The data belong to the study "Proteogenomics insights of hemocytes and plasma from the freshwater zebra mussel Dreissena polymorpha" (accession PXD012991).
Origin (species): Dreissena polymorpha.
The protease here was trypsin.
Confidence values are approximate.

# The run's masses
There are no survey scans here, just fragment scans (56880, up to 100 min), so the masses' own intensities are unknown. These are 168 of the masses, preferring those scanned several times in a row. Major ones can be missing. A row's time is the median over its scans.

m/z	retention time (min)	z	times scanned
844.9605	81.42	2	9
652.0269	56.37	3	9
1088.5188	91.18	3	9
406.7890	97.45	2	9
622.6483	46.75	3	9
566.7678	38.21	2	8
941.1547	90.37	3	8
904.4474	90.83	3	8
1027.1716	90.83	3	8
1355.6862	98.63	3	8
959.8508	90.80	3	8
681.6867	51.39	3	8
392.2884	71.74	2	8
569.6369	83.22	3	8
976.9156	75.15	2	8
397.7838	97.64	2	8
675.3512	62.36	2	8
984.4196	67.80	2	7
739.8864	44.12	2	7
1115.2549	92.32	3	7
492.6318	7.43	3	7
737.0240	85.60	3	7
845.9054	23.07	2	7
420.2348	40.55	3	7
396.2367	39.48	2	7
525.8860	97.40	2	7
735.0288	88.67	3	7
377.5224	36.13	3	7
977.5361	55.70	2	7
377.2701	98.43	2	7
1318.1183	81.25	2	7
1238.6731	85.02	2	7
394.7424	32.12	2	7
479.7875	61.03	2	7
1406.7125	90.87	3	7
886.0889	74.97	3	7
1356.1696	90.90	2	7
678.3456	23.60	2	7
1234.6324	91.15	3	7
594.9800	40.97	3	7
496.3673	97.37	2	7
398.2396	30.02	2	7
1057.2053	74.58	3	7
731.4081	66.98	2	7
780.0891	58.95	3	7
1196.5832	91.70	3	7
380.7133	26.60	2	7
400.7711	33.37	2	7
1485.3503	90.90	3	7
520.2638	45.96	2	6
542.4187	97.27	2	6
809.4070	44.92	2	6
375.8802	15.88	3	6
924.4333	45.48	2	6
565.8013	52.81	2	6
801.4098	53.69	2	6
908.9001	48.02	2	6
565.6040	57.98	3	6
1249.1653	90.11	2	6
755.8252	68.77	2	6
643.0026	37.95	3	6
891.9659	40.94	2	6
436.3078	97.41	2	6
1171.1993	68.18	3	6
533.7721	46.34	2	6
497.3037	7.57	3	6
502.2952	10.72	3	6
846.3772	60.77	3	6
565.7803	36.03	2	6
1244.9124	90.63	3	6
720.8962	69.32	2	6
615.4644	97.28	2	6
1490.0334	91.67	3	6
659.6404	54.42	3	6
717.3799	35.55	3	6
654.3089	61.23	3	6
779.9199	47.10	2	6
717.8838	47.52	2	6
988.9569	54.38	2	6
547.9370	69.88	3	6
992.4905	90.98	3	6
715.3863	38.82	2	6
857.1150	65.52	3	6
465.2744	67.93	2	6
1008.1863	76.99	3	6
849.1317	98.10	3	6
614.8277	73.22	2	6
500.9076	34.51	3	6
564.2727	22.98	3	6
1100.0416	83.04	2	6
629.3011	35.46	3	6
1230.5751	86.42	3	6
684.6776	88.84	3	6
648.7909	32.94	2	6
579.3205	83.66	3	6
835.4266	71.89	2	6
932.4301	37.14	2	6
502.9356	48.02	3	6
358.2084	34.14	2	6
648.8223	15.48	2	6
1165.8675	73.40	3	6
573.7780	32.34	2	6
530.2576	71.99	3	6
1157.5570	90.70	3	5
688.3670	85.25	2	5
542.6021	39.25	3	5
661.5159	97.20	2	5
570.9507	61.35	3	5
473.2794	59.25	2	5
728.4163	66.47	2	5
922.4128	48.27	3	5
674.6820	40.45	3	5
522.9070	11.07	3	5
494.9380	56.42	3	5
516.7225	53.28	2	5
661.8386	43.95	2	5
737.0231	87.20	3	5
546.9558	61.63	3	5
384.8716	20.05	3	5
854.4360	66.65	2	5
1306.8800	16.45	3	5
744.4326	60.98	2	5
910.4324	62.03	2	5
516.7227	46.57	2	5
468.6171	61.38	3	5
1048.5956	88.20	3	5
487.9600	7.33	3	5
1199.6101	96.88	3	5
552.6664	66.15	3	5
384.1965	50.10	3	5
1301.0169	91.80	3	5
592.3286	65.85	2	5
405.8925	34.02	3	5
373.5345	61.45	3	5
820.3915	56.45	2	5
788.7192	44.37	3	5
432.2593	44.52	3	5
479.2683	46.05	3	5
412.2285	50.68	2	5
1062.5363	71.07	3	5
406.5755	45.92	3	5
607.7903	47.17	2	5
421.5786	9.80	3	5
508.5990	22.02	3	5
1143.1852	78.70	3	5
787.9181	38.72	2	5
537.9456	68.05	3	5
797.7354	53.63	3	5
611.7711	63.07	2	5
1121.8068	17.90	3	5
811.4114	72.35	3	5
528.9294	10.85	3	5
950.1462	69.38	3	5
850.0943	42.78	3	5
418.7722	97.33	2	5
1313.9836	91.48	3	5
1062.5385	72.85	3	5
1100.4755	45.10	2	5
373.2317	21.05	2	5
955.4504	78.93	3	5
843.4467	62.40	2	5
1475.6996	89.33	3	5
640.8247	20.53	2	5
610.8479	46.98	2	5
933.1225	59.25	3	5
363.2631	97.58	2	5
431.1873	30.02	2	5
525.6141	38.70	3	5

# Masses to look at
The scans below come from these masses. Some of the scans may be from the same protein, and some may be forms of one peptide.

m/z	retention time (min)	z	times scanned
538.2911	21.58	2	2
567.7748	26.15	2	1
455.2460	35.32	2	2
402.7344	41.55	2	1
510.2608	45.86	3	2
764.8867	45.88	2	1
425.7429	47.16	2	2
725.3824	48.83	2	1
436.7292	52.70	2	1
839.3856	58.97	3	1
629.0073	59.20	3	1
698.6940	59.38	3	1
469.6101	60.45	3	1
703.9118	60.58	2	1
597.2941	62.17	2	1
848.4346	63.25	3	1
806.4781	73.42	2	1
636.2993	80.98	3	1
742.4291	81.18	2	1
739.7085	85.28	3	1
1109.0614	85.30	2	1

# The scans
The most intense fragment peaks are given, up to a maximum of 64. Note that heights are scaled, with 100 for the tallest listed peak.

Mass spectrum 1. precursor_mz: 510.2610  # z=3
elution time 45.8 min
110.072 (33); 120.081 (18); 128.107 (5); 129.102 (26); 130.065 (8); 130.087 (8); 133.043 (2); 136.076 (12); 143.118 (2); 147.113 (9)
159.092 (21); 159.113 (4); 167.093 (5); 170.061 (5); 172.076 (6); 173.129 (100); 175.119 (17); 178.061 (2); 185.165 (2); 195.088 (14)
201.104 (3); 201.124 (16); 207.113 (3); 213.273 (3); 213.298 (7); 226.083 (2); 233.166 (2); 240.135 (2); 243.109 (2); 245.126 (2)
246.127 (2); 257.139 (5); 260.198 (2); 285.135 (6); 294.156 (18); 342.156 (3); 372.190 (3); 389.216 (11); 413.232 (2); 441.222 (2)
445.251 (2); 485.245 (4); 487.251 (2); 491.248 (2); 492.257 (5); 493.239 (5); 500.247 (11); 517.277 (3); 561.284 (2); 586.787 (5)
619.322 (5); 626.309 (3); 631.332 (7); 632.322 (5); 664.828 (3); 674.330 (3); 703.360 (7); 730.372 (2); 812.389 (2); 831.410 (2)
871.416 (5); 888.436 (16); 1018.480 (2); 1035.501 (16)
Fragment assignments: y1+ 147.113, y3+ 389.216, y4+ 517.277, y5+ 703.360, y7+ 831.410, y8+ 888.436, y9+ 1035.501, y10++ 586.787, y12++ 664.828, b2+ 201.124, y1-H2O+ 129.102, y1-NH3+ 130.087, y3-NH3+ 372.190, y4-NH3+ 500.247, y8-NH3+ 871.416, y9-NH3+ 1018.480, a2+ 173.129, int GH-CO 167.093, int GH 195.088, int QN 243.109, int HF-CO 257.139, int HF 285.135, int VGH 294.156, int GHF 342.156, imm(H) 110.072, imm(F) 120.081, imm(W) 159.092
First choice: SLVGHFGGAWQNQK, 0.99
Protein: Hydroxylamine reductase (DPMN_015673, A0A9D4S3U6)

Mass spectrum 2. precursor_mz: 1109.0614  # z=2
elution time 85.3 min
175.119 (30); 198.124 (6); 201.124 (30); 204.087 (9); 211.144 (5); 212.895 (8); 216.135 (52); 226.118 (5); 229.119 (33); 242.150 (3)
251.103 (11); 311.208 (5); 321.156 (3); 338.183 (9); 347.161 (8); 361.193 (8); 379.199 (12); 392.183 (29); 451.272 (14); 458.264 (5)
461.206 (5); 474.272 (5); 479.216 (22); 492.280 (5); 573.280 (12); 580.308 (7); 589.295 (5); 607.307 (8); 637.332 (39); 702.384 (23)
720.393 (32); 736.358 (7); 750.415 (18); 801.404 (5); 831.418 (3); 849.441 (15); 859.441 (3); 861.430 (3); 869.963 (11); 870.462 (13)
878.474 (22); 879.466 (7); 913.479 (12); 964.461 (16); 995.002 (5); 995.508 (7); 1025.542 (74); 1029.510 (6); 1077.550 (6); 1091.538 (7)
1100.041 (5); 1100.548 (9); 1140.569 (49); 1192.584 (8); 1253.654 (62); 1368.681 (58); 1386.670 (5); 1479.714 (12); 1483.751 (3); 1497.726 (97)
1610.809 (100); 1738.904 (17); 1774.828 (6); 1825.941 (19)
Fragment assignments: y1+ 175.119, y2+ 338.183, y3+ 451.272, y4+ 580.308, y5+ 637.332, y6+ 750.415, y7+ 878.474, y8+ 1025.542, y9+ 1140.569, y10+ 1253.654, y11+ 1368.681, y12+ 1497.726, y13+ 1610.809, y14+ 1738.904, y14++ 869.963, y15+ 1825.941, y15++ 913.479, y16++ 995.002, b2+ 229.119, b3+ 392.183, b4+ 479.216, b5+ 607.307, b6+ 720.393, b7+ 849.441, b8+ 964.461, b9+ 1077.550, b10+ 1192.584, y2-NH3+ 321.156, y12-H2O+ 1479.714, b4-H2O+ 461.206, b5-H2O+ 589.295, b6-H2O+ 702.384, a2+ 201.124, parent-NH3++ 1100.548, int SK-H2O 198.124, int SK 216.135, int QI 242.150, int YS 251.103, int YSK 379.199, int SKLE 458.264, int LYSK 492.280, y14++ isotope 870.462, y16++ isotope 995.508
First choice: DLYSKLEDLDFQIGELYR, 0.99
Protein: Cytosolic purine 5'-nucleotidase (DPMN_164379, A0A9D4IW24)

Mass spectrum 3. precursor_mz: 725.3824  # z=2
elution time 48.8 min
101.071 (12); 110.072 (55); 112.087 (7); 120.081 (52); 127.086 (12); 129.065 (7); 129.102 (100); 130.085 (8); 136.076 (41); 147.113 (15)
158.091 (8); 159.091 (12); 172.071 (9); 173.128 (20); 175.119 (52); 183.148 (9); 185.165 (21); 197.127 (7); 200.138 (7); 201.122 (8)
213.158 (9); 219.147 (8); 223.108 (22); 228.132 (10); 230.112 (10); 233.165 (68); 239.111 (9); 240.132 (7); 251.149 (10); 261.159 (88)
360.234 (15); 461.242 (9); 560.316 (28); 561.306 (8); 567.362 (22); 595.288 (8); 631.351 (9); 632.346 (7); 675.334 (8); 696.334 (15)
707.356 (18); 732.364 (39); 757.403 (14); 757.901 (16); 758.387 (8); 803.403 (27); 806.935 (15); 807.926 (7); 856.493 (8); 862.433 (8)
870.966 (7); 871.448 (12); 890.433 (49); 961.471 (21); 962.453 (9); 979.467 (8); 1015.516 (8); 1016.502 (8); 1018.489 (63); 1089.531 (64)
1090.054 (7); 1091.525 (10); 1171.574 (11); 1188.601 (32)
Fragment assignments: y1+ 175.119, y4+ 461.242, y5+ 560.316, y7+ 732.364, y8+ 803.403, y9+ 890.433, y10+ 961.471, y11+ 1018.489, y12+ 1089.531, y13+ 1188.601, b2+ 261.159, y1-NH3+ 158.091, y13-NH3+ 1171.574, a2+ 233.165, int AG 129.065, int VT-CO 173.128, int VT 201.122, int VAG 228.132, int TQ 230.112, imm(Q) 101.071, imm(R-NH3) 112.087, imm(F) 120.081
First choice: LFVAGASAGDVTQGR as its M+1 isotope, 0.99
Protein: Calpain catalytic domain-containing protein (DPMN_135896, A0A9D4G2D6)

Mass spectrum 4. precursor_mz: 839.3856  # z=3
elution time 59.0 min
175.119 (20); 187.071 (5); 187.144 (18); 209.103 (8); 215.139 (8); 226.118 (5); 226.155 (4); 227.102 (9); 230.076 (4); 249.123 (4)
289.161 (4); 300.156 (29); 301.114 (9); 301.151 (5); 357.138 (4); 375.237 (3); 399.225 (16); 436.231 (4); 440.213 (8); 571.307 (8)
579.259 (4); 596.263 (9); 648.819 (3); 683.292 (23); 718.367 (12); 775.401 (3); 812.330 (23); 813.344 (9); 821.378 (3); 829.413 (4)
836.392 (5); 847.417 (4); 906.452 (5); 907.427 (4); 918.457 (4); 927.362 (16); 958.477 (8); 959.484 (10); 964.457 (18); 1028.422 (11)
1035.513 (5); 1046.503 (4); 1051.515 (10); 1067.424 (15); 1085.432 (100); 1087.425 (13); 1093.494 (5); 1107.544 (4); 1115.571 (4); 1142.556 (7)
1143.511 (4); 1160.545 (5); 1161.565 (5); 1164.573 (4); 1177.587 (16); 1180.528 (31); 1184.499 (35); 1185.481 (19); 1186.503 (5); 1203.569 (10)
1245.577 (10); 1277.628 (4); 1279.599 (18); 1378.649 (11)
Fragment assignments: nothing assigned
First choice: no reliable match

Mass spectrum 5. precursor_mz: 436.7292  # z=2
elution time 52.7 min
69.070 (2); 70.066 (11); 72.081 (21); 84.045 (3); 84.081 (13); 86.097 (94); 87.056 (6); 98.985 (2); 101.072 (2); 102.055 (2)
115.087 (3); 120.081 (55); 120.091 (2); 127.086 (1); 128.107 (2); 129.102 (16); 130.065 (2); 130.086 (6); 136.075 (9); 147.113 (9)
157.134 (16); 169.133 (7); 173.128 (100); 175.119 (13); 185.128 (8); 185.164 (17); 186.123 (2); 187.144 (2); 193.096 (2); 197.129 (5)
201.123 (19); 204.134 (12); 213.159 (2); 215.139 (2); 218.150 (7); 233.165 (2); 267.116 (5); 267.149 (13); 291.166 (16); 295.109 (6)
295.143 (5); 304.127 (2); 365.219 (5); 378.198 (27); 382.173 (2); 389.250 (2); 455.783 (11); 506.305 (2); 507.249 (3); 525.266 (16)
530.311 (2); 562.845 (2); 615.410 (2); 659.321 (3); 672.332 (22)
Fragment assignments: y1+ 147.113, y2+ 204.134, y3+ 291.166, y4+ 378.198, y5+ 525.266, y6+ 672.332, b2+ 201.123, y1-H2O+ 129.102, y1-NH3+ 130.086, y2-H2O+ 186.123, a2+ 173.128, int FF-CO 267.149, int FF 295.143, int FFS 382.173, imm(K-NH3) 84.081, imm(L/I) 86.097, imm(F) 120.081
First choice: SLFFSSGK, 0.99
Protein: Calpain catalytic domain-containing protein (DPMN_135896, A0A9D4G2D6)

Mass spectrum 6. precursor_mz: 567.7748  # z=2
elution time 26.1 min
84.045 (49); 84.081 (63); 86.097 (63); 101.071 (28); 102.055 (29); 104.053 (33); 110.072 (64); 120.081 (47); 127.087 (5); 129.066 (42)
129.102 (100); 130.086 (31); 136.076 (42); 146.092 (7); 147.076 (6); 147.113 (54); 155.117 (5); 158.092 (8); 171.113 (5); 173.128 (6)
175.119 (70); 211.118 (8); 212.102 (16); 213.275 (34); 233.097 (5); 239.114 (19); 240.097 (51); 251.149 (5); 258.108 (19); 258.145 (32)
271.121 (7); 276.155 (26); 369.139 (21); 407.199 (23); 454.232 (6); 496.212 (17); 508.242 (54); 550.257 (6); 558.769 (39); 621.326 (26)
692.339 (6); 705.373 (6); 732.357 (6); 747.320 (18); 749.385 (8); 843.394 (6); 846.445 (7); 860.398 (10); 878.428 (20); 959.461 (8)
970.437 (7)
Fragment assignments: y1+ 147.113, y2+ 276.155, y3+ 407.199, y4+ 508.242, y5+ 621.326, y6+ 749.385, y7+ 878.428, y1-H2O+ 129.102, y1-NH3+ 130.086, y2-H2O+ 258.145, y6-NH3+ 732.357, b2-H2O+ 239.114, b2-NH3+ 240.097, b3-NH3+ 369.139, b4-H2O+ 496.212, b8-H2O+ 970.437, a1+ 101.071, parent-H2O++ 558.769, int TM 233.097, int QE 258.108, imm(E-H2O) 84.045, imm(K-NH3) 84.081, imm(L/I) 86.097, imm(E) 102.055, imm(M) 104.053
First choice: QQEQITMEK, 0.99
Protein: Uncharacterized protein (DPMN_154559, A0A9D4J5U4)

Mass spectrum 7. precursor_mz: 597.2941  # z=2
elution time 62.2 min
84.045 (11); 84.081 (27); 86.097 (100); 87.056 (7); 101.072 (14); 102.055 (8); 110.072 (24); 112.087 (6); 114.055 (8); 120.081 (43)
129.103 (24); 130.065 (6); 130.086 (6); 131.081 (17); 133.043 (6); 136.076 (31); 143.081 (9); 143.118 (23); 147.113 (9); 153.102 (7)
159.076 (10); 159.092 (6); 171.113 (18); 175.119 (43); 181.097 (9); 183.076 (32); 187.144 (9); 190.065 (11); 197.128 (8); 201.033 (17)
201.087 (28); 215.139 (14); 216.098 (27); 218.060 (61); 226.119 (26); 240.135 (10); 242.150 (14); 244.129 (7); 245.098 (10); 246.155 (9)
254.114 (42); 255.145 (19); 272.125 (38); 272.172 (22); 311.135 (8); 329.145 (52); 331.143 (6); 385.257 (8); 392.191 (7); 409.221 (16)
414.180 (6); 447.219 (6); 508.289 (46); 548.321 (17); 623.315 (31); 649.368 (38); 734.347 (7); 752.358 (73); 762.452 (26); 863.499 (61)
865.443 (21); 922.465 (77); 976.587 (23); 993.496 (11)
Fragment assignments: y1+ 175.119, y2+ 246.155, y3+ 409.221, y4+ 508.289, y5+ 623.315, y6+ 752.358, y7+ 865.443, y8+ 922.465, y9+ 993.496, b1+ 114.055, b2+ 201.087, b3+ 272.125, b4+ 329.145, y3-NH3+ 392.191, y6-H2O+ 734.347, b2-H2O+ 183.076, b3-H2O+ 254.114, b4-H2O+ 311.135, a3+ 244.129, int SA-CO 131.081, int GI-CO 143.118, int SA 159.076, int GI 171.113, int SAG 216.098, int AGI 242.150, imm(E-H2O) 84.045, imm(L/I) 86.097, imm(E) 102.055, imm(R-NH3) 112.087, imm(Y) 136.076
First choice: [Acetyl]-ASAGIEDVYAR, 0.99
Protein: Uncharacterized protein (DPMN_154559, A0A9D4J5U4)
Further peaks fit a co-eluting peptide: GC[Carbamidomethyl]ITLTYLPR (2+, m/z 597.32): b2+ 218.060, y2+ 272.172, b3+ 331.143, y3+ 385.257, y4+ 548.321, y5+ 649.368, y6+ 762.452, y7+ 863.499, y8+ 976.587

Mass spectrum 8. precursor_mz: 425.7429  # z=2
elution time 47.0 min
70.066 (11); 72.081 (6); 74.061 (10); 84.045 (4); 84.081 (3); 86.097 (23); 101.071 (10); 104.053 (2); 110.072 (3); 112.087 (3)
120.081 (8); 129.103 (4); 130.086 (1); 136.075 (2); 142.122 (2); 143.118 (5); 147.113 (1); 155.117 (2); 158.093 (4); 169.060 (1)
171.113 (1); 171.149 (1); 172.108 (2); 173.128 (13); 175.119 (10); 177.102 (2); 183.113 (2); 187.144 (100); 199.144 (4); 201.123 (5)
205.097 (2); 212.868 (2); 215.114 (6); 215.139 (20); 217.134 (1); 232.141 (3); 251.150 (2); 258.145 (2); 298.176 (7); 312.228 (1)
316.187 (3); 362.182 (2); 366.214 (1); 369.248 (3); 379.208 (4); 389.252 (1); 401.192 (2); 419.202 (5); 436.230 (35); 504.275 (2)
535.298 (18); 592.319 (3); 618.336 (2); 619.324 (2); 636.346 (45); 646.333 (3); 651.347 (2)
Fragment assignments: y1+ 175.119, y2+ 232.141, y3+ 379.208, y4+ 436.230, y5+ 535.298, y6+ 636.346, b2+ 215.139, b3+ 316.187, y1-NH3+ 158.093, y2-NH3+ 215.114, y3-NH3+ 362.182, y4-NH3+ 419.202, y6-H2O+ 618.336, y6-NH3+ 619.324, y7-H2O++ 366.214, b3-H2O+ 298.176, a1+ 74.061, a2+ 187.144, int TV-CO 173.128, int GF-CO 177.102, int TV-H2O 183.113, int TV 201.123, int GF 205.097, int TVG 258.145, imm(V) 72.081, imm(L/I) 86.097, imm(R-NH3) 112.087, imm(F) 120.081
First choice: TLTVGFGR, 0.99
Protein: Hydroxylamine reductase (DPMN_015673, A0A9D4S3U6)

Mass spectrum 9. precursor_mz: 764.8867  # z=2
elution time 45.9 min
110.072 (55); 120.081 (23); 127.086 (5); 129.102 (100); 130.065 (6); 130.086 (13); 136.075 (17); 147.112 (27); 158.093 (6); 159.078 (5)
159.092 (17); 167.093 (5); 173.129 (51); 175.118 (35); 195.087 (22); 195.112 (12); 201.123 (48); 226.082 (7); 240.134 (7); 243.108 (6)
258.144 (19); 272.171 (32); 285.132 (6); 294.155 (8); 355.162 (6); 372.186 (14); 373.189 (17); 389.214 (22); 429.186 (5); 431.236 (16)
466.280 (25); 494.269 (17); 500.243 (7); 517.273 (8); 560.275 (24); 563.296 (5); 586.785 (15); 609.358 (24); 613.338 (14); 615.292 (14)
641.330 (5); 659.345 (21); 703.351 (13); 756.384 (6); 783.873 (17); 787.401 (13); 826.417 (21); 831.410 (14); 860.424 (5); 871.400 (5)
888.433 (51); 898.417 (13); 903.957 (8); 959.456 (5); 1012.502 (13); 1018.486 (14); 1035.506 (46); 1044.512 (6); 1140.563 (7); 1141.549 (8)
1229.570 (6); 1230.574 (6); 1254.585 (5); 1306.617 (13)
Same neutral mass as scan 1, in a different charge state and at about the same time. The peaks in common include scan 1's y1+, y3+, y4+, y5+, y7+, y8+, y9+ and y10++.
Fragment assignments: y1+ 147.112, y3+ 389.214, y4+ 517.273, y5+ 703.351, y7+ 831.410, y8+ 888.433, y9+ 1035.506, y10++ 586.785, y11+ 1229.570, y11++ 615.292, b2+ 201.123, b5+ 494.269, b6+ 641.330, b9+ 826.417, b10+ 1012.502, b11+ 1140.563, b12+ 1254.585, y1-H2O+ 129.102, y1-NH3+ 130.086, y2-NH3+ 258.144, y3-NH3+ 372.186, y4-NH3+ 500.243, y8-NH3+ 871.400, y9-NH3+ 1018.486, a2+ 173.129, a5+ 466.280, parent-NH3++ 756.384, int GH-CO 167.093, int GH 195.087, int QN 243.108, int HF 285.132, int VGH 294.155, int WQN 429.186, imm(H) 110.072, imm(F) 120.081, imm(W) 159.092, y11+ isotope 1230.574
First choice: SLVGHFGGAWQNQK, 0.99
Protein: Hydroxylamine reductase (DPMN_015673, A0A9D4S3U6)

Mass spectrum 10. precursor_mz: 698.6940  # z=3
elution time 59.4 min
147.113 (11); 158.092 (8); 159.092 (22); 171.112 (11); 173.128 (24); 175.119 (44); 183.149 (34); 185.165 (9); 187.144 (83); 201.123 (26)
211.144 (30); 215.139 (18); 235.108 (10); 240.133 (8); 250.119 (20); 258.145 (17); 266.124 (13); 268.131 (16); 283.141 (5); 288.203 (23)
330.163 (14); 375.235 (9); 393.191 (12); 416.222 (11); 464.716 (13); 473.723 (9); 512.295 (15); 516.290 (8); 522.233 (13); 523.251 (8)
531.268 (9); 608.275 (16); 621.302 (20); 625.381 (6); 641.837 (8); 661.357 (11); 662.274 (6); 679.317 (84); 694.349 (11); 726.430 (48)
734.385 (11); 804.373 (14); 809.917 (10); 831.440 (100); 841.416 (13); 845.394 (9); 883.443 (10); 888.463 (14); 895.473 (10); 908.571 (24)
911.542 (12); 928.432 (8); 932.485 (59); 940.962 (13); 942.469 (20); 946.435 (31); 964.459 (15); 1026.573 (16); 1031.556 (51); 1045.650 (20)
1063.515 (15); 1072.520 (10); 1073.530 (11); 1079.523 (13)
Fragment assignments: y1+ 175.119, y3+ 393.191, y4+ 522.233, y5+ 621.302, y6+ 734.385, y7+ 831.440, y7++ 416.222, y8+ 932.485, y9+ 1031.556, b2+ 266.124, b5+ 608.275, b6+ 679.317, b10+ 1063.515, y1-NH3+ 158.092, b8-H2O+ 845.394, b9-H2O+ 946.435, b9-H2O++ 473.723, b10-H2O++ 523.251, int TV-CO 173.128, int PL-CO 183.149, int TV 201.123, int PL 211.144, int NAP 283.141
First choice: HQVENAPSTVVTPLVEMSR, 0.99
Protein: Uncharacterized protein (DPMN_154559, A0A9D4J5U4)

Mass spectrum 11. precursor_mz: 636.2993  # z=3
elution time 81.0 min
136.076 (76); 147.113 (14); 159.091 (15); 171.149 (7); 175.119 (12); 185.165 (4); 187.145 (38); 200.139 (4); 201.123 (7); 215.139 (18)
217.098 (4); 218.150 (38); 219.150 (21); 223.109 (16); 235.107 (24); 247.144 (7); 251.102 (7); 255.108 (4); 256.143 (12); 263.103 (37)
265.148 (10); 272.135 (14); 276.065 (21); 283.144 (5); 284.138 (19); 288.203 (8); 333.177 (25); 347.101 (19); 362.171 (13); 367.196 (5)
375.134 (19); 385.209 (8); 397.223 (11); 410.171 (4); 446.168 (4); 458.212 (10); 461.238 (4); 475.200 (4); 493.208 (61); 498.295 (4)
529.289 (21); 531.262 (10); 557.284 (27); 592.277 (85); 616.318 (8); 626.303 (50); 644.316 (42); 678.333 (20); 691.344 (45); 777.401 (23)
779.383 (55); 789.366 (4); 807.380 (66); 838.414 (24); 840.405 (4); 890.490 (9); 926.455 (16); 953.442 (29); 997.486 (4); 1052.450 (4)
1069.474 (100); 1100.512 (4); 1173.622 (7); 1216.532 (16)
Fragment assignments: y1+ 147.113, y2+ 218.150, y3+ 333.177, y4+ 493.208, y5+ 592.277, y6+ 691.344, y7+ 838.414, y8+ 953.442, y9+ 1100.512, b2+ 272.135, b3+ 458.212, b4+ 557.284, b5+ 644.316, b6+ 807.380, b8+ 1069.474, y2-H2O+ 200.139, y2-NH3+ 201.123, y4-H2O+ 475.200, b2-NH3+ 255.108, b5-H2O+ 626.303, b6-H2O+ 789.366, b8-NH3+ 1052.450, a4+ 529.289, a5+ 616.318, a6+ 779.383, int FV-CO 219.150, int SY-CO 223.109, int FD-CO 235.107, int FV 247.144, int SY 251.102, int FD 263.103, int C[Carbamidomethyl]D 276.065, int C[Carbamidomethyl]DA 347.101, int DFV 362.171, int VC[Carbamidomethyl]D 375.134, int FDF 410.171, int VC[Carbamidomethyl]DA 446.168, int DFVV 461.238, imm(Y) 136.076, imm(W) 159.091
First choice: RDWVSYFDFVVC[Carbamidomethyl]DAK, 0.99
Protein: Cytosolic purine 5'-nucleotidase (DPMN_164379, A0A9D4IW24)

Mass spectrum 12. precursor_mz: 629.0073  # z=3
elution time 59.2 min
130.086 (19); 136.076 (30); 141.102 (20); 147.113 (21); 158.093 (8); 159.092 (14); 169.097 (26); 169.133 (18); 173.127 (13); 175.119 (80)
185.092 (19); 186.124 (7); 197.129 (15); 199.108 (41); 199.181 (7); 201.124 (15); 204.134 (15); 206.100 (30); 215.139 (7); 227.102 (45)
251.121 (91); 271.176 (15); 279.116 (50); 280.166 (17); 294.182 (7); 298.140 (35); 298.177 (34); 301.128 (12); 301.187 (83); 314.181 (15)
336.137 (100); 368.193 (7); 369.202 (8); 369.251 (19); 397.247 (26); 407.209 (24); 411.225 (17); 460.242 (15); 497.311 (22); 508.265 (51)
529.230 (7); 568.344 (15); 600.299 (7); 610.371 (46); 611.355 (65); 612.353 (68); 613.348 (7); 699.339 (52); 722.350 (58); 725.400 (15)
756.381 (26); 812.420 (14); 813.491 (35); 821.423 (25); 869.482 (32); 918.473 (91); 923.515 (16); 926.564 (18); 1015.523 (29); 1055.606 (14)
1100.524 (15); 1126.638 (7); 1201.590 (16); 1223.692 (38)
Fragment assignments: y1+ 147.113, y2+ 204.134, y3+ 301.187, y5+ 497.311, y9+ 926.564, y10+ 1055.606, y11+ 1126.638, y12+ 1223.692, y12++ 612.353, y14++ 725.400, b2+ 279.116, b3+ 336.137, y1-NH3+ 130.086, y2-H2O+ 186.124, a2+ 251.121, int PVP 294.182, int EPA 298.140, int PAEI 411.225
First choice: MFGVPEPAEISTKPVPGK as its M+1 isotope, 0.99
Protein: Hydroxylamine reductase (DPMN_015673, A0A9D4S3U6)

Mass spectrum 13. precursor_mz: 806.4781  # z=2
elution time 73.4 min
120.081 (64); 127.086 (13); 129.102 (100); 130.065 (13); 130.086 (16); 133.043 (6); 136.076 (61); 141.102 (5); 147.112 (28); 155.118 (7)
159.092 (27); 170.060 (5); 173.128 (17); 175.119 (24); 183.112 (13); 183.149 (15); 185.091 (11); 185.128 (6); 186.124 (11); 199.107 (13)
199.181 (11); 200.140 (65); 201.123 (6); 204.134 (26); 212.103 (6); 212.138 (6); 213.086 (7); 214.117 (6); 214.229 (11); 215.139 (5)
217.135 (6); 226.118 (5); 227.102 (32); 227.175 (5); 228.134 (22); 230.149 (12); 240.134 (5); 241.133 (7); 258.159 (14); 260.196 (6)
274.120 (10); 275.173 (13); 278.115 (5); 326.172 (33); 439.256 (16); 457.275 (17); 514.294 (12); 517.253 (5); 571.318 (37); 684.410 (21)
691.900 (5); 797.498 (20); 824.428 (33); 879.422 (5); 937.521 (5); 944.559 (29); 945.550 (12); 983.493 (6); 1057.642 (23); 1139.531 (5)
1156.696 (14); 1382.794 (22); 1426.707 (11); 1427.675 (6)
Fragment assignments: y1+ 147.112, y2+ 204.134, y5+ 457.275, y6+ 514.294, y7+ 571.318, y8+ 684.410, y9+ 797.498, y10+ 944.559, y11+ 1057.642, y12+ 1156.696, y14+ 1382.794, y14++ 691.900, b2+ 230.149, y1-H2O+ 129.102, y1-NH3+ 130.086, y2-H2O+ 186.124, b2-H2O+ 212.138, int GGP 212.103, int GVG 214.117, int LGG 228.134, int PEV 326.172, int PEVL 439.256, imm(F) 120.081
First choice: KTPEVLFLLGGPGVGK, 0.99
Protein: Uncharacterized protein (DPMN_154559, A0A9D4J5U4)

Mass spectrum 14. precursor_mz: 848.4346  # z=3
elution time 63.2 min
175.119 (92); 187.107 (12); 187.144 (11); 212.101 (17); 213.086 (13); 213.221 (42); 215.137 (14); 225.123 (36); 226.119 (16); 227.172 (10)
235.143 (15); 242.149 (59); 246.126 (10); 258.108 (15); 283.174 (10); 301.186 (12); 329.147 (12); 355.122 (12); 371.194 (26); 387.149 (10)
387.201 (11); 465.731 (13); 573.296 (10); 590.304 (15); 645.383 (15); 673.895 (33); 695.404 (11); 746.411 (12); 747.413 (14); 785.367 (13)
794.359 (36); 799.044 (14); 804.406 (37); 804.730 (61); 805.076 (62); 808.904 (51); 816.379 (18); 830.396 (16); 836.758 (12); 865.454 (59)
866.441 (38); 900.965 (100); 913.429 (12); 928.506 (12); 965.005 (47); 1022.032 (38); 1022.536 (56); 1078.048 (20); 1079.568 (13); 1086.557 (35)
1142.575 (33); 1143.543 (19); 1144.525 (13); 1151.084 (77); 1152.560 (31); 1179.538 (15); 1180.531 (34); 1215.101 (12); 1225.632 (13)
Fragment assignments: y1+ 175.119, y3+ 387.201, y7++ 465.731, y13++ 808.904, y14++ 865.454, y15++ 900.965, y16++ 965.005, y17++ 1022.032, y18++ 1086.557, y19++ 1151.084, y20++ 1215.101, b2+ 242.149, b3+ 371.194, y7-NH3+ 913.429, y18-NH3++ 1078.048, y19-NH3++ 1142.575, b2-NH3+ 225.123, b9-NH3+ 1022.536, int LT-CO 187.144, int PD 213.086, int LT 215.137, int QE 258.108, int QEE 387.149
First choice: IQEENKAILTEITELC[Carbamidomethyl]NRPDR as its M+1 isotope, 0.99
Protein: Uncharacterized protein (DPMN_154559, A0A9D4J5U4)

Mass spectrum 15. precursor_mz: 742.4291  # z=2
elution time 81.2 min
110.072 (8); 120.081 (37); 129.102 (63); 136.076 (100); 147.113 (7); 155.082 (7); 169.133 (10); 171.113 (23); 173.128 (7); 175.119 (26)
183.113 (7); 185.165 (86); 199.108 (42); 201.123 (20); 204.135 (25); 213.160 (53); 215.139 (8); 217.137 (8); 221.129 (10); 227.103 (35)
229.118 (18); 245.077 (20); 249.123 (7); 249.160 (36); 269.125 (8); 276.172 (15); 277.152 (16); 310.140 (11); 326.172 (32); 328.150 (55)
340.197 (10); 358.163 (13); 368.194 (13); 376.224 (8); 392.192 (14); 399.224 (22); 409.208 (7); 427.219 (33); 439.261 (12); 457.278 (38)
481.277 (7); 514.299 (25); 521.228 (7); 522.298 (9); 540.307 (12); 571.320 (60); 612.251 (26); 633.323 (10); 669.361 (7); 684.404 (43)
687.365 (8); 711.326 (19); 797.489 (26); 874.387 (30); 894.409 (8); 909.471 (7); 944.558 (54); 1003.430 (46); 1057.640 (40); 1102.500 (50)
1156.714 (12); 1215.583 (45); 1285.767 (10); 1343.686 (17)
Relative to scan 13, this peptide measures about 128.10 Da lighter. Recurring here: that scan's y5+, y6+, y7+, y8+, y9+, y10+, y11+ and y12+.
Fragment assignments: y1+ 147.113, y2+ 204.135, y5+ 457.278, y6+ 514.299, y7+ 571.320, y8+ 684.404, y9+ 797.489, y10+ 944.558, y11+ 1057.640, y12+ 1156.714, b2+ 199.108, b3+ 328.150, b4+ 427.219, b5+ 540.307, y1-H2O+ 129.102, b3-H2O+ 310.140, b4-H2O+ 409.208, b5-H2O+ 522.298, b6-H2O+ 669.361, a2+ 171.113, a4+ 399.224, int GGPG 269.125, int PEV 326.172, imm(F) 120.081
First choice: TPEVLFLLGGPGVGK, 0.99
Protein: Uncharacterized protein (DPMN_154559, A0A9D4J5U4)
Further peaks fit a co-eluting peptide: VLYIDEFKLVEYVC[Carbamidomethyl]NYR (3+, m/z 741.71): y1+ 175.119, b2+ 213.160, b3+ 376.224, y5+ 711.326, y6+ 874.387, y7+ 1003.430, y8+ 1102.500, y9+ 1215.583, y10+ 1343.686

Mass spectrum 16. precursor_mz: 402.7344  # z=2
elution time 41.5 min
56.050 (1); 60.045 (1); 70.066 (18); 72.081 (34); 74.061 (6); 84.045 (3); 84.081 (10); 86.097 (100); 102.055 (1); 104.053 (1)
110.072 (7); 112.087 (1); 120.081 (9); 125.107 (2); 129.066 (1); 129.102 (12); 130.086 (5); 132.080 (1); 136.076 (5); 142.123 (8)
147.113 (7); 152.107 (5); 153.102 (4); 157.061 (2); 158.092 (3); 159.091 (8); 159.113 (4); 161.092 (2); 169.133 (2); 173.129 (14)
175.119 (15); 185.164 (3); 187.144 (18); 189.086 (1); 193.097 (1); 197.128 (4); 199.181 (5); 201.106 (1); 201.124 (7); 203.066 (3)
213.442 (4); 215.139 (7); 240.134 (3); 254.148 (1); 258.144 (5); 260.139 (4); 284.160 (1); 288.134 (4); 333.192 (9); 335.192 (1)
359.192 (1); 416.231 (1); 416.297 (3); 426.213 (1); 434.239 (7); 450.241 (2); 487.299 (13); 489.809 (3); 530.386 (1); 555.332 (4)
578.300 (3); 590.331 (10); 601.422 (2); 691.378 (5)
Fragment assignments: y1+ 147.113, y2+ 333.192, y3+ 434.239, y5+ 590.331, y6+ 691.378, b2+ 215.139, y1-H2O+ 129.102, y1-NH3+ 130.086, y3-H2O+ 416.231, b2-H2O+ 197.128, b3-H2O+ 254.148, a2+ 187.144, int VT-CO 173.129, int VT 201.124, int TGV-H2O 240.134, int TGV 258.144, int TW-CO 260.139, int TW 288.134, int TGVT 359.192, imm(V) 72.081, imm(T) 74.061, imm(K-NH3) 84.081, imm(L/I) 86.097, imm(W) 159.091
First choice: LTGVTWK, 0.75
Protein: Calpain catalytic domain-containing protein (DPMN_135896, A0A9D4G2D6), if the peptide is right

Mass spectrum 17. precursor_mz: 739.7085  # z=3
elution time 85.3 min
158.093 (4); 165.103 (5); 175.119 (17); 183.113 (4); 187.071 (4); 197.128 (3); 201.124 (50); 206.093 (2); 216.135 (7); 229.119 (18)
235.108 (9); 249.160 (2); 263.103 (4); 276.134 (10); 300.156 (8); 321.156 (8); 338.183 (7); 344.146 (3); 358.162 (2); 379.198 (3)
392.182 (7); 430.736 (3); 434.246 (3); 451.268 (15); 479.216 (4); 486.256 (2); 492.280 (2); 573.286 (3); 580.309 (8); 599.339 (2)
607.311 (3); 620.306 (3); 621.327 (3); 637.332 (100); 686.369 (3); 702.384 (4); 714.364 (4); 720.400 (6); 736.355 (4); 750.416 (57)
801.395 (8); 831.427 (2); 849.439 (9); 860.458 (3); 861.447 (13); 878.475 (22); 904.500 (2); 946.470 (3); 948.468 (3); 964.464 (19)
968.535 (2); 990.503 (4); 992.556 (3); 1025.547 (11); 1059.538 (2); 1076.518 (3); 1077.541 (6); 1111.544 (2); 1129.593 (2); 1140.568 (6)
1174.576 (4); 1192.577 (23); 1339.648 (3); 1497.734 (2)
Same neutral mass as scan 2, in a different charge state and at about the same time. Recurring here: scan 2's y3+, y4+, y5+, y6+, y7+, y8+, y9+ and y12+.
Fragment assignments: y1+ 175.119, y2+ 338.183, y3+ 451.268, y4+ 580.309, y5+ 637.332, y6+ 750.416, y7+ 878.475, y8+ 1025.547, y9+ 1140.568, y12+ 1497.734, b2+ 229.119, b3+ 392.182, b4+ 479.216, b5+ 607.311, b6+ 720.400, b7+ 849.439, b8+ 964.464, b9+ 1077.541, b10+ 1192.577, b11+ 1339.648, y1-NH3+ 158.093, y2-NH3+ 321.156, y5-NH3+ 620.306, y7-H2O+ 860.458, y7-NH3+ 861.447, y7-H2O++ 430.736, b6-H2O+ 702.384, b7-H2O+ 831.427, b9-H2O+ 1059.538, b10-H2O+ 1174.576, a2+ 201.124, int GE 187.071, int SK 216.135, int DF-CO 235.108, int DF 263.103, int FQ 276.134, int IGE 300.156, int DLD 344.146, int LED 358.162, int YSK 379.198, int KLED 486.256, int LYSK 492.280
First choice: DLYSKLEDLDFQIGELYR, 0.99
Protein: Cytosolic purine 5'-nucleotidase (DPMN_164379, A0A9D4IW24)

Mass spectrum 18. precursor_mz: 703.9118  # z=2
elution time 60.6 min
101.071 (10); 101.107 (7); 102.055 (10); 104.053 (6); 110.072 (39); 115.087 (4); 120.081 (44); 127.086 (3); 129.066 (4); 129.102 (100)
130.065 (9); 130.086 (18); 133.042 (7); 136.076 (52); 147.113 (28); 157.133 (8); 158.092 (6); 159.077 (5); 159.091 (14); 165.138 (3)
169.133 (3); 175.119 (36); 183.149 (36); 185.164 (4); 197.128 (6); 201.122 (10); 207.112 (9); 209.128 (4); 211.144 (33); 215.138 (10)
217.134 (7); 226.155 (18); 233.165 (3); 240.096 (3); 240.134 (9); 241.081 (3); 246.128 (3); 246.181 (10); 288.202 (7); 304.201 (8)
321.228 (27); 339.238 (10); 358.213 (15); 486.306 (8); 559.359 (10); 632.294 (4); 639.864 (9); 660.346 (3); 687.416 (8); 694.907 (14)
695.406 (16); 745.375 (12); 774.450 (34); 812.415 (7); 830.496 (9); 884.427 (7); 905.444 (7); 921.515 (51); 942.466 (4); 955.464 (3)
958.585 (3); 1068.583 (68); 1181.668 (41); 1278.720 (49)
Fragment assignments: y1+ 175.119, y2+ 288.202, y5+ 559.359, y6+ 687.416, y7+ 774.450, y8+ 921.515, y9+ 1068.583, y10+ 1181.668, y11+ 1278.720, y11++ 639.864, b2+ 226.155, b3+ 339.238, b4+ 486.306, y1-NH3+ 158.092, b2-NH3+ 209.128, b3-H2O+ 321.228, a1+ 101.107, parent-H2O++ 694.907, int GT 159.077, int PL-CO 183.149, int TL-H2O 197.128, int PL 211.144, int TL 215.138, int PLF 358.213, imm(Q) 101.071, imm(F) 120.081, parent-H2O++ isotope 695.406
First choice: KPLFFSQGTLLR, 0.99
Protein: Cytosolic purine 5'-nucleotidase (DPMN_164379, A0A9D4IW24)

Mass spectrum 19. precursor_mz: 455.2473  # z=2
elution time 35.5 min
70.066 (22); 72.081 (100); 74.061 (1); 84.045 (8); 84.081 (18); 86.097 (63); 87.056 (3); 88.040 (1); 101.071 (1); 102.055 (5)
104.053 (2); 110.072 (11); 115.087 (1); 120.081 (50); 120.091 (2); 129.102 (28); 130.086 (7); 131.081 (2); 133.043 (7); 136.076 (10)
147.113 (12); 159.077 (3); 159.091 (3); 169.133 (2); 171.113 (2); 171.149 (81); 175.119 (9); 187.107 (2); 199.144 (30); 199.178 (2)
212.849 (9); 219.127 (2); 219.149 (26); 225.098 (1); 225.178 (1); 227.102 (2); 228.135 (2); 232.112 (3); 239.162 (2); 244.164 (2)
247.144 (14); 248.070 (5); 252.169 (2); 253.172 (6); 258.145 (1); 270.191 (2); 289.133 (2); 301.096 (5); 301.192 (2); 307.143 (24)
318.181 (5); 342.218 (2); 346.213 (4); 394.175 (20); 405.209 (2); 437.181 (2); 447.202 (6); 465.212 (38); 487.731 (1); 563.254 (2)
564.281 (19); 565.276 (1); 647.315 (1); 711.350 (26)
Fragment assignments: y1+ 147.113, y2+ 307.143, y3+ 394.175, y4+ 465.212, y5+ 564.281, y6+ 711.350, b2+ 199.144, b3+ 346.213, y1-H2O+ 129.102, y1-NH3+ 130.086, y2-H2O+ 289.133, y4-H2O+ 447.202, a2+ 171.149, int AS-CO 131.081, int AS 159.077, int VA 171.113, int VF-CO 219.149, int VF 247.144, int SC[Carbamidomethyl] 248.070, int VAS 258.145, int FVA 318.181, imm(V) 72.081, imm(K-NH3) 84.081, imm(F) 120.081, imm(C(cam)) 133.043
First choice: VVFVASC[Carbamidomethyl]K, 0.99
Protein: Uncharacterized protein (DPMN_154559, A0A9D4J5U4)

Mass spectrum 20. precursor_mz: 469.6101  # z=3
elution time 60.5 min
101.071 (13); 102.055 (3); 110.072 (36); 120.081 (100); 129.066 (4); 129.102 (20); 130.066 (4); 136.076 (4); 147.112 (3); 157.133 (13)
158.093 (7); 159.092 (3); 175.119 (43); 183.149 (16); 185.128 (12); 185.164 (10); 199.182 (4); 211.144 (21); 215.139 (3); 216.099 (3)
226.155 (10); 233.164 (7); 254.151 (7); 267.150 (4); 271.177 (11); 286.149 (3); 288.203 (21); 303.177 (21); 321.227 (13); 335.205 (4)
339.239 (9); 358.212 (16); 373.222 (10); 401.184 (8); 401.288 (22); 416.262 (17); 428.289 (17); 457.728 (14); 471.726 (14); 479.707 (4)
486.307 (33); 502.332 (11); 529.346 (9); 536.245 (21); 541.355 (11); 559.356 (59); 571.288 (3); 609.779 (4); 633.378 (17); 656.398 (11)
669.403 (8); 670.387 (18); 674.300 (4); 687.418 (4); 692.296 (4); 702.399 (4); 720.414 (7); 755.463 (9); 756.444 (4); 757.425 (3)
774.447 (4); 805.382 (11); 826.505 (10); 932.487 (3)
The same neutral mass as scan 18, at another charge and at about the same time. Shared peaks include scan 18's b2+, b3+, b4+, y1+, y2+, y5+, y6+ and y7+.
Fragment assignments: y1+ 175.119, y2+ 288.203, y3+ 401.288, y4+ 502.332, y5+ 559.356, y6+ 687.418, y7+ 774.447, b2+ 226.155, b3+ 339.239, b4+ 486.307, b5+ 633.378, b6+ 720.414, y1-NH3+ 158.093, y2-NH3+ 271.177, y6-H2O+ 669.403, y6-NH3+ 670.387, y6-H2O++ 335.205, y7-H2O+ 756.444, y7-NH3+ 757.425, b3-H2O+ 321.227, b6-H2O+ 702.399, int PL-CO 183.149, int PL 211.144, int TL 215.139, int SQ 216.099, int PLF 358.212, imm(Q) 101.071, imm(F) 120.081
First choice: KPLFFSQGTLLR, 0.99
Protein: Cytosolic purine 5'-nucleotidase (DPMN_164379, A0A9D4IW24)

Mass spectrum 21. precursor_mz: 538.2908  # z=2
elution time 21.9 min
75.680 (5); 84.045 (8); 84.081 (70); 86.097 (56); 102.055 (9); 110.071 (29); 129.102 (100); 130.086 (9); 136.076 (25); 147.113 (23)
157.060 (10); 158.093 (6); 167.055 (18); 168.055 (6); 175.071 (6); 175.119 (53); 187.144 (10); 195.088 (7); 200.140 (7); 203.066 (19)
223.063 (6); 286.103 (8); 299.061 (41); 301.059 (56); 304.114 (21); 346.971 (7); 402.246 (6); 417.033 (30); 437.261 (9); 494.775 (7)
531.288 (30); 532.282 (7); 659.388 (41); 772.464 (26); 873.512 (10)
Fragment assignments: y1+ 175.119, y3+ 402.246, y4+ 531.288, y5+ 659.388, y6+ 772.464, y7+ 873.512, y7++ 437.261, y8++ 494.775, b2+ 203.066, b3+ 304.114, y1-NH3+ 158.093, b3-H2O+ 286.103, a2+ 175.071, imm(E-H2O) 84.045, imm(K-NH3) 84.081, imm(L/I) 86.097, imm(E) 102.055
First choice: SDTLKENLR, 0.99
Protein: Cytosolic purine 5'-nucleotidase (DPMN_164379, A0A9D4IW24)

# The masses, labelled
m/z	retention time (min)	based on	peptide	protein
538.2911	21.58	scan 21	SDTLKENLR	Cytosolic purine 5'-nucleotidase (A0A9D4IW24)
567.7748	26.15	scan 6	QQEQITMEK	Uncharacterized protein (A0A9D4J5U4)
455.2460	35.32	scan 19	VVFVASC[Carbamidomethyl]K	Uncharacterized protein (A0A9D4J5U4)
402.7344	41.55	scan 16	LTGVTWK (uncertain)	Calpain catalytic domain-containing protein (A0A9D4G2D6), if the peptide is right
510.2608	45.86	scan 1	SLVGHFGGAWQNQK	Hydroxylamine reductase (A0A9D4S3U6)
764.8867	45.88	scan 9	SLVGHFGGAWQNQK	Hydroxylamine reductase (A0A9D4S3U6)
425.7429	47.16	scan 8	TLTVGFGR	Hydroxylamine reductase (A0A9D4S3U6)
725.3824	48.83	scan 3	LFVAGASAGDVTQGR as its M+1 isotope	Calpain catalytic domain-containing protein (A0A9D4G2D6)
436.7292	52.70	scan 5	SLFFSSGK	Calpain catalytic domain-containing protein (A0A9D4G2D6)
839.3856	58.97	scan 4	unknown	-
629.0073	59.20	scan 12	MFGVPEPAEISTKPVPGK as its M+1 isotope	Hydroxylamine reductase (A0A9D4S3U6)
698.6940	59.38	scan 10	HQVENAPSTVVTPLVEMSR	Uncharacterized protein (A0A9D4J5U4)
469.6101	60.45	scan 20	KPLFFSQGTLLR	Cytosolic purine 5'-nucleotidase (A0A9D4IW24)
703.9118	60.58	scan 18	KPLFFSQGTLLR	Cytosolic purine 5'-nucleotidase (A0A9D4IW24)
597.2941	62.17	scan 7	[Acetyl]-ASAGIEDVYAR	Uncharacterized protein (A0A9D4J5U4)
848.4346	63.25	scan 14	IQEENKAILTEITELC[Carbamidomethyl]NRPDR as its M+1 isotope	Uncharacterized protein (A0A9D4J5U4)
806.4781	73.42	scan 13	KTPEVLFLLGGPGVGK	Uncharacterized protein (A0A9D4J5U4)
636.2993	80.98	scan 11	RDWVSYFDFVVC[Carbamidomethyl]DAK	Cytosolic purine 5'-nucleotidase (A0A9D4IW24)
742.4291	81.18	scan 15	TPEVLFLLGGPGVGK	Uncharacterized protein (A0A9D4J5U4)
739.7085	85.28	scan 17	DLYSKLEDLDFQIGELYR	Cytosolic purine 5'-nucleotidase (A0A9D4IW24)
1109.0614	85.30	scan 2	DLYSKLEDLDFQIGELYR	Cytosolic purine 5'-nucleotidase (A0A9D4IW24)

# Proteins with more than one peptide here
- Scans 1, 8, 9 and 12: 3 peptides of Hydroxylamine reductase (DPMN_015673, A0A9D4S3U6). These scans cover residues 305-322, 368-381 and 456-463 of its 642 residues.
- Scans 2, 11, 17, 18, 20 and 21: 4 peptides of Cytosolic purine 5'-nucleotidase (DPMN_164379, A0A9D4IW24). These scans cover residues 146-172, 256-273 and 402-410 of its 434 residues.
- Scans 3 and 5: 2 peptides of Calpain catalytic domain-containing protein (DPMN_135896, A0A9D4G2D6). These scans cover residues 41-48 and 66-80 of its 492 residues. Scan 16 may belong here too.
- Scans 6, 7, 10, 13, 14, 15 and 19: 7 peptides of Uncharacterized protein (DPMN_154559, A0A9D4J5U4). These scans cover residues 2-12, 21-57, 184-191, 243-251 and 309-327 of its 370 residues.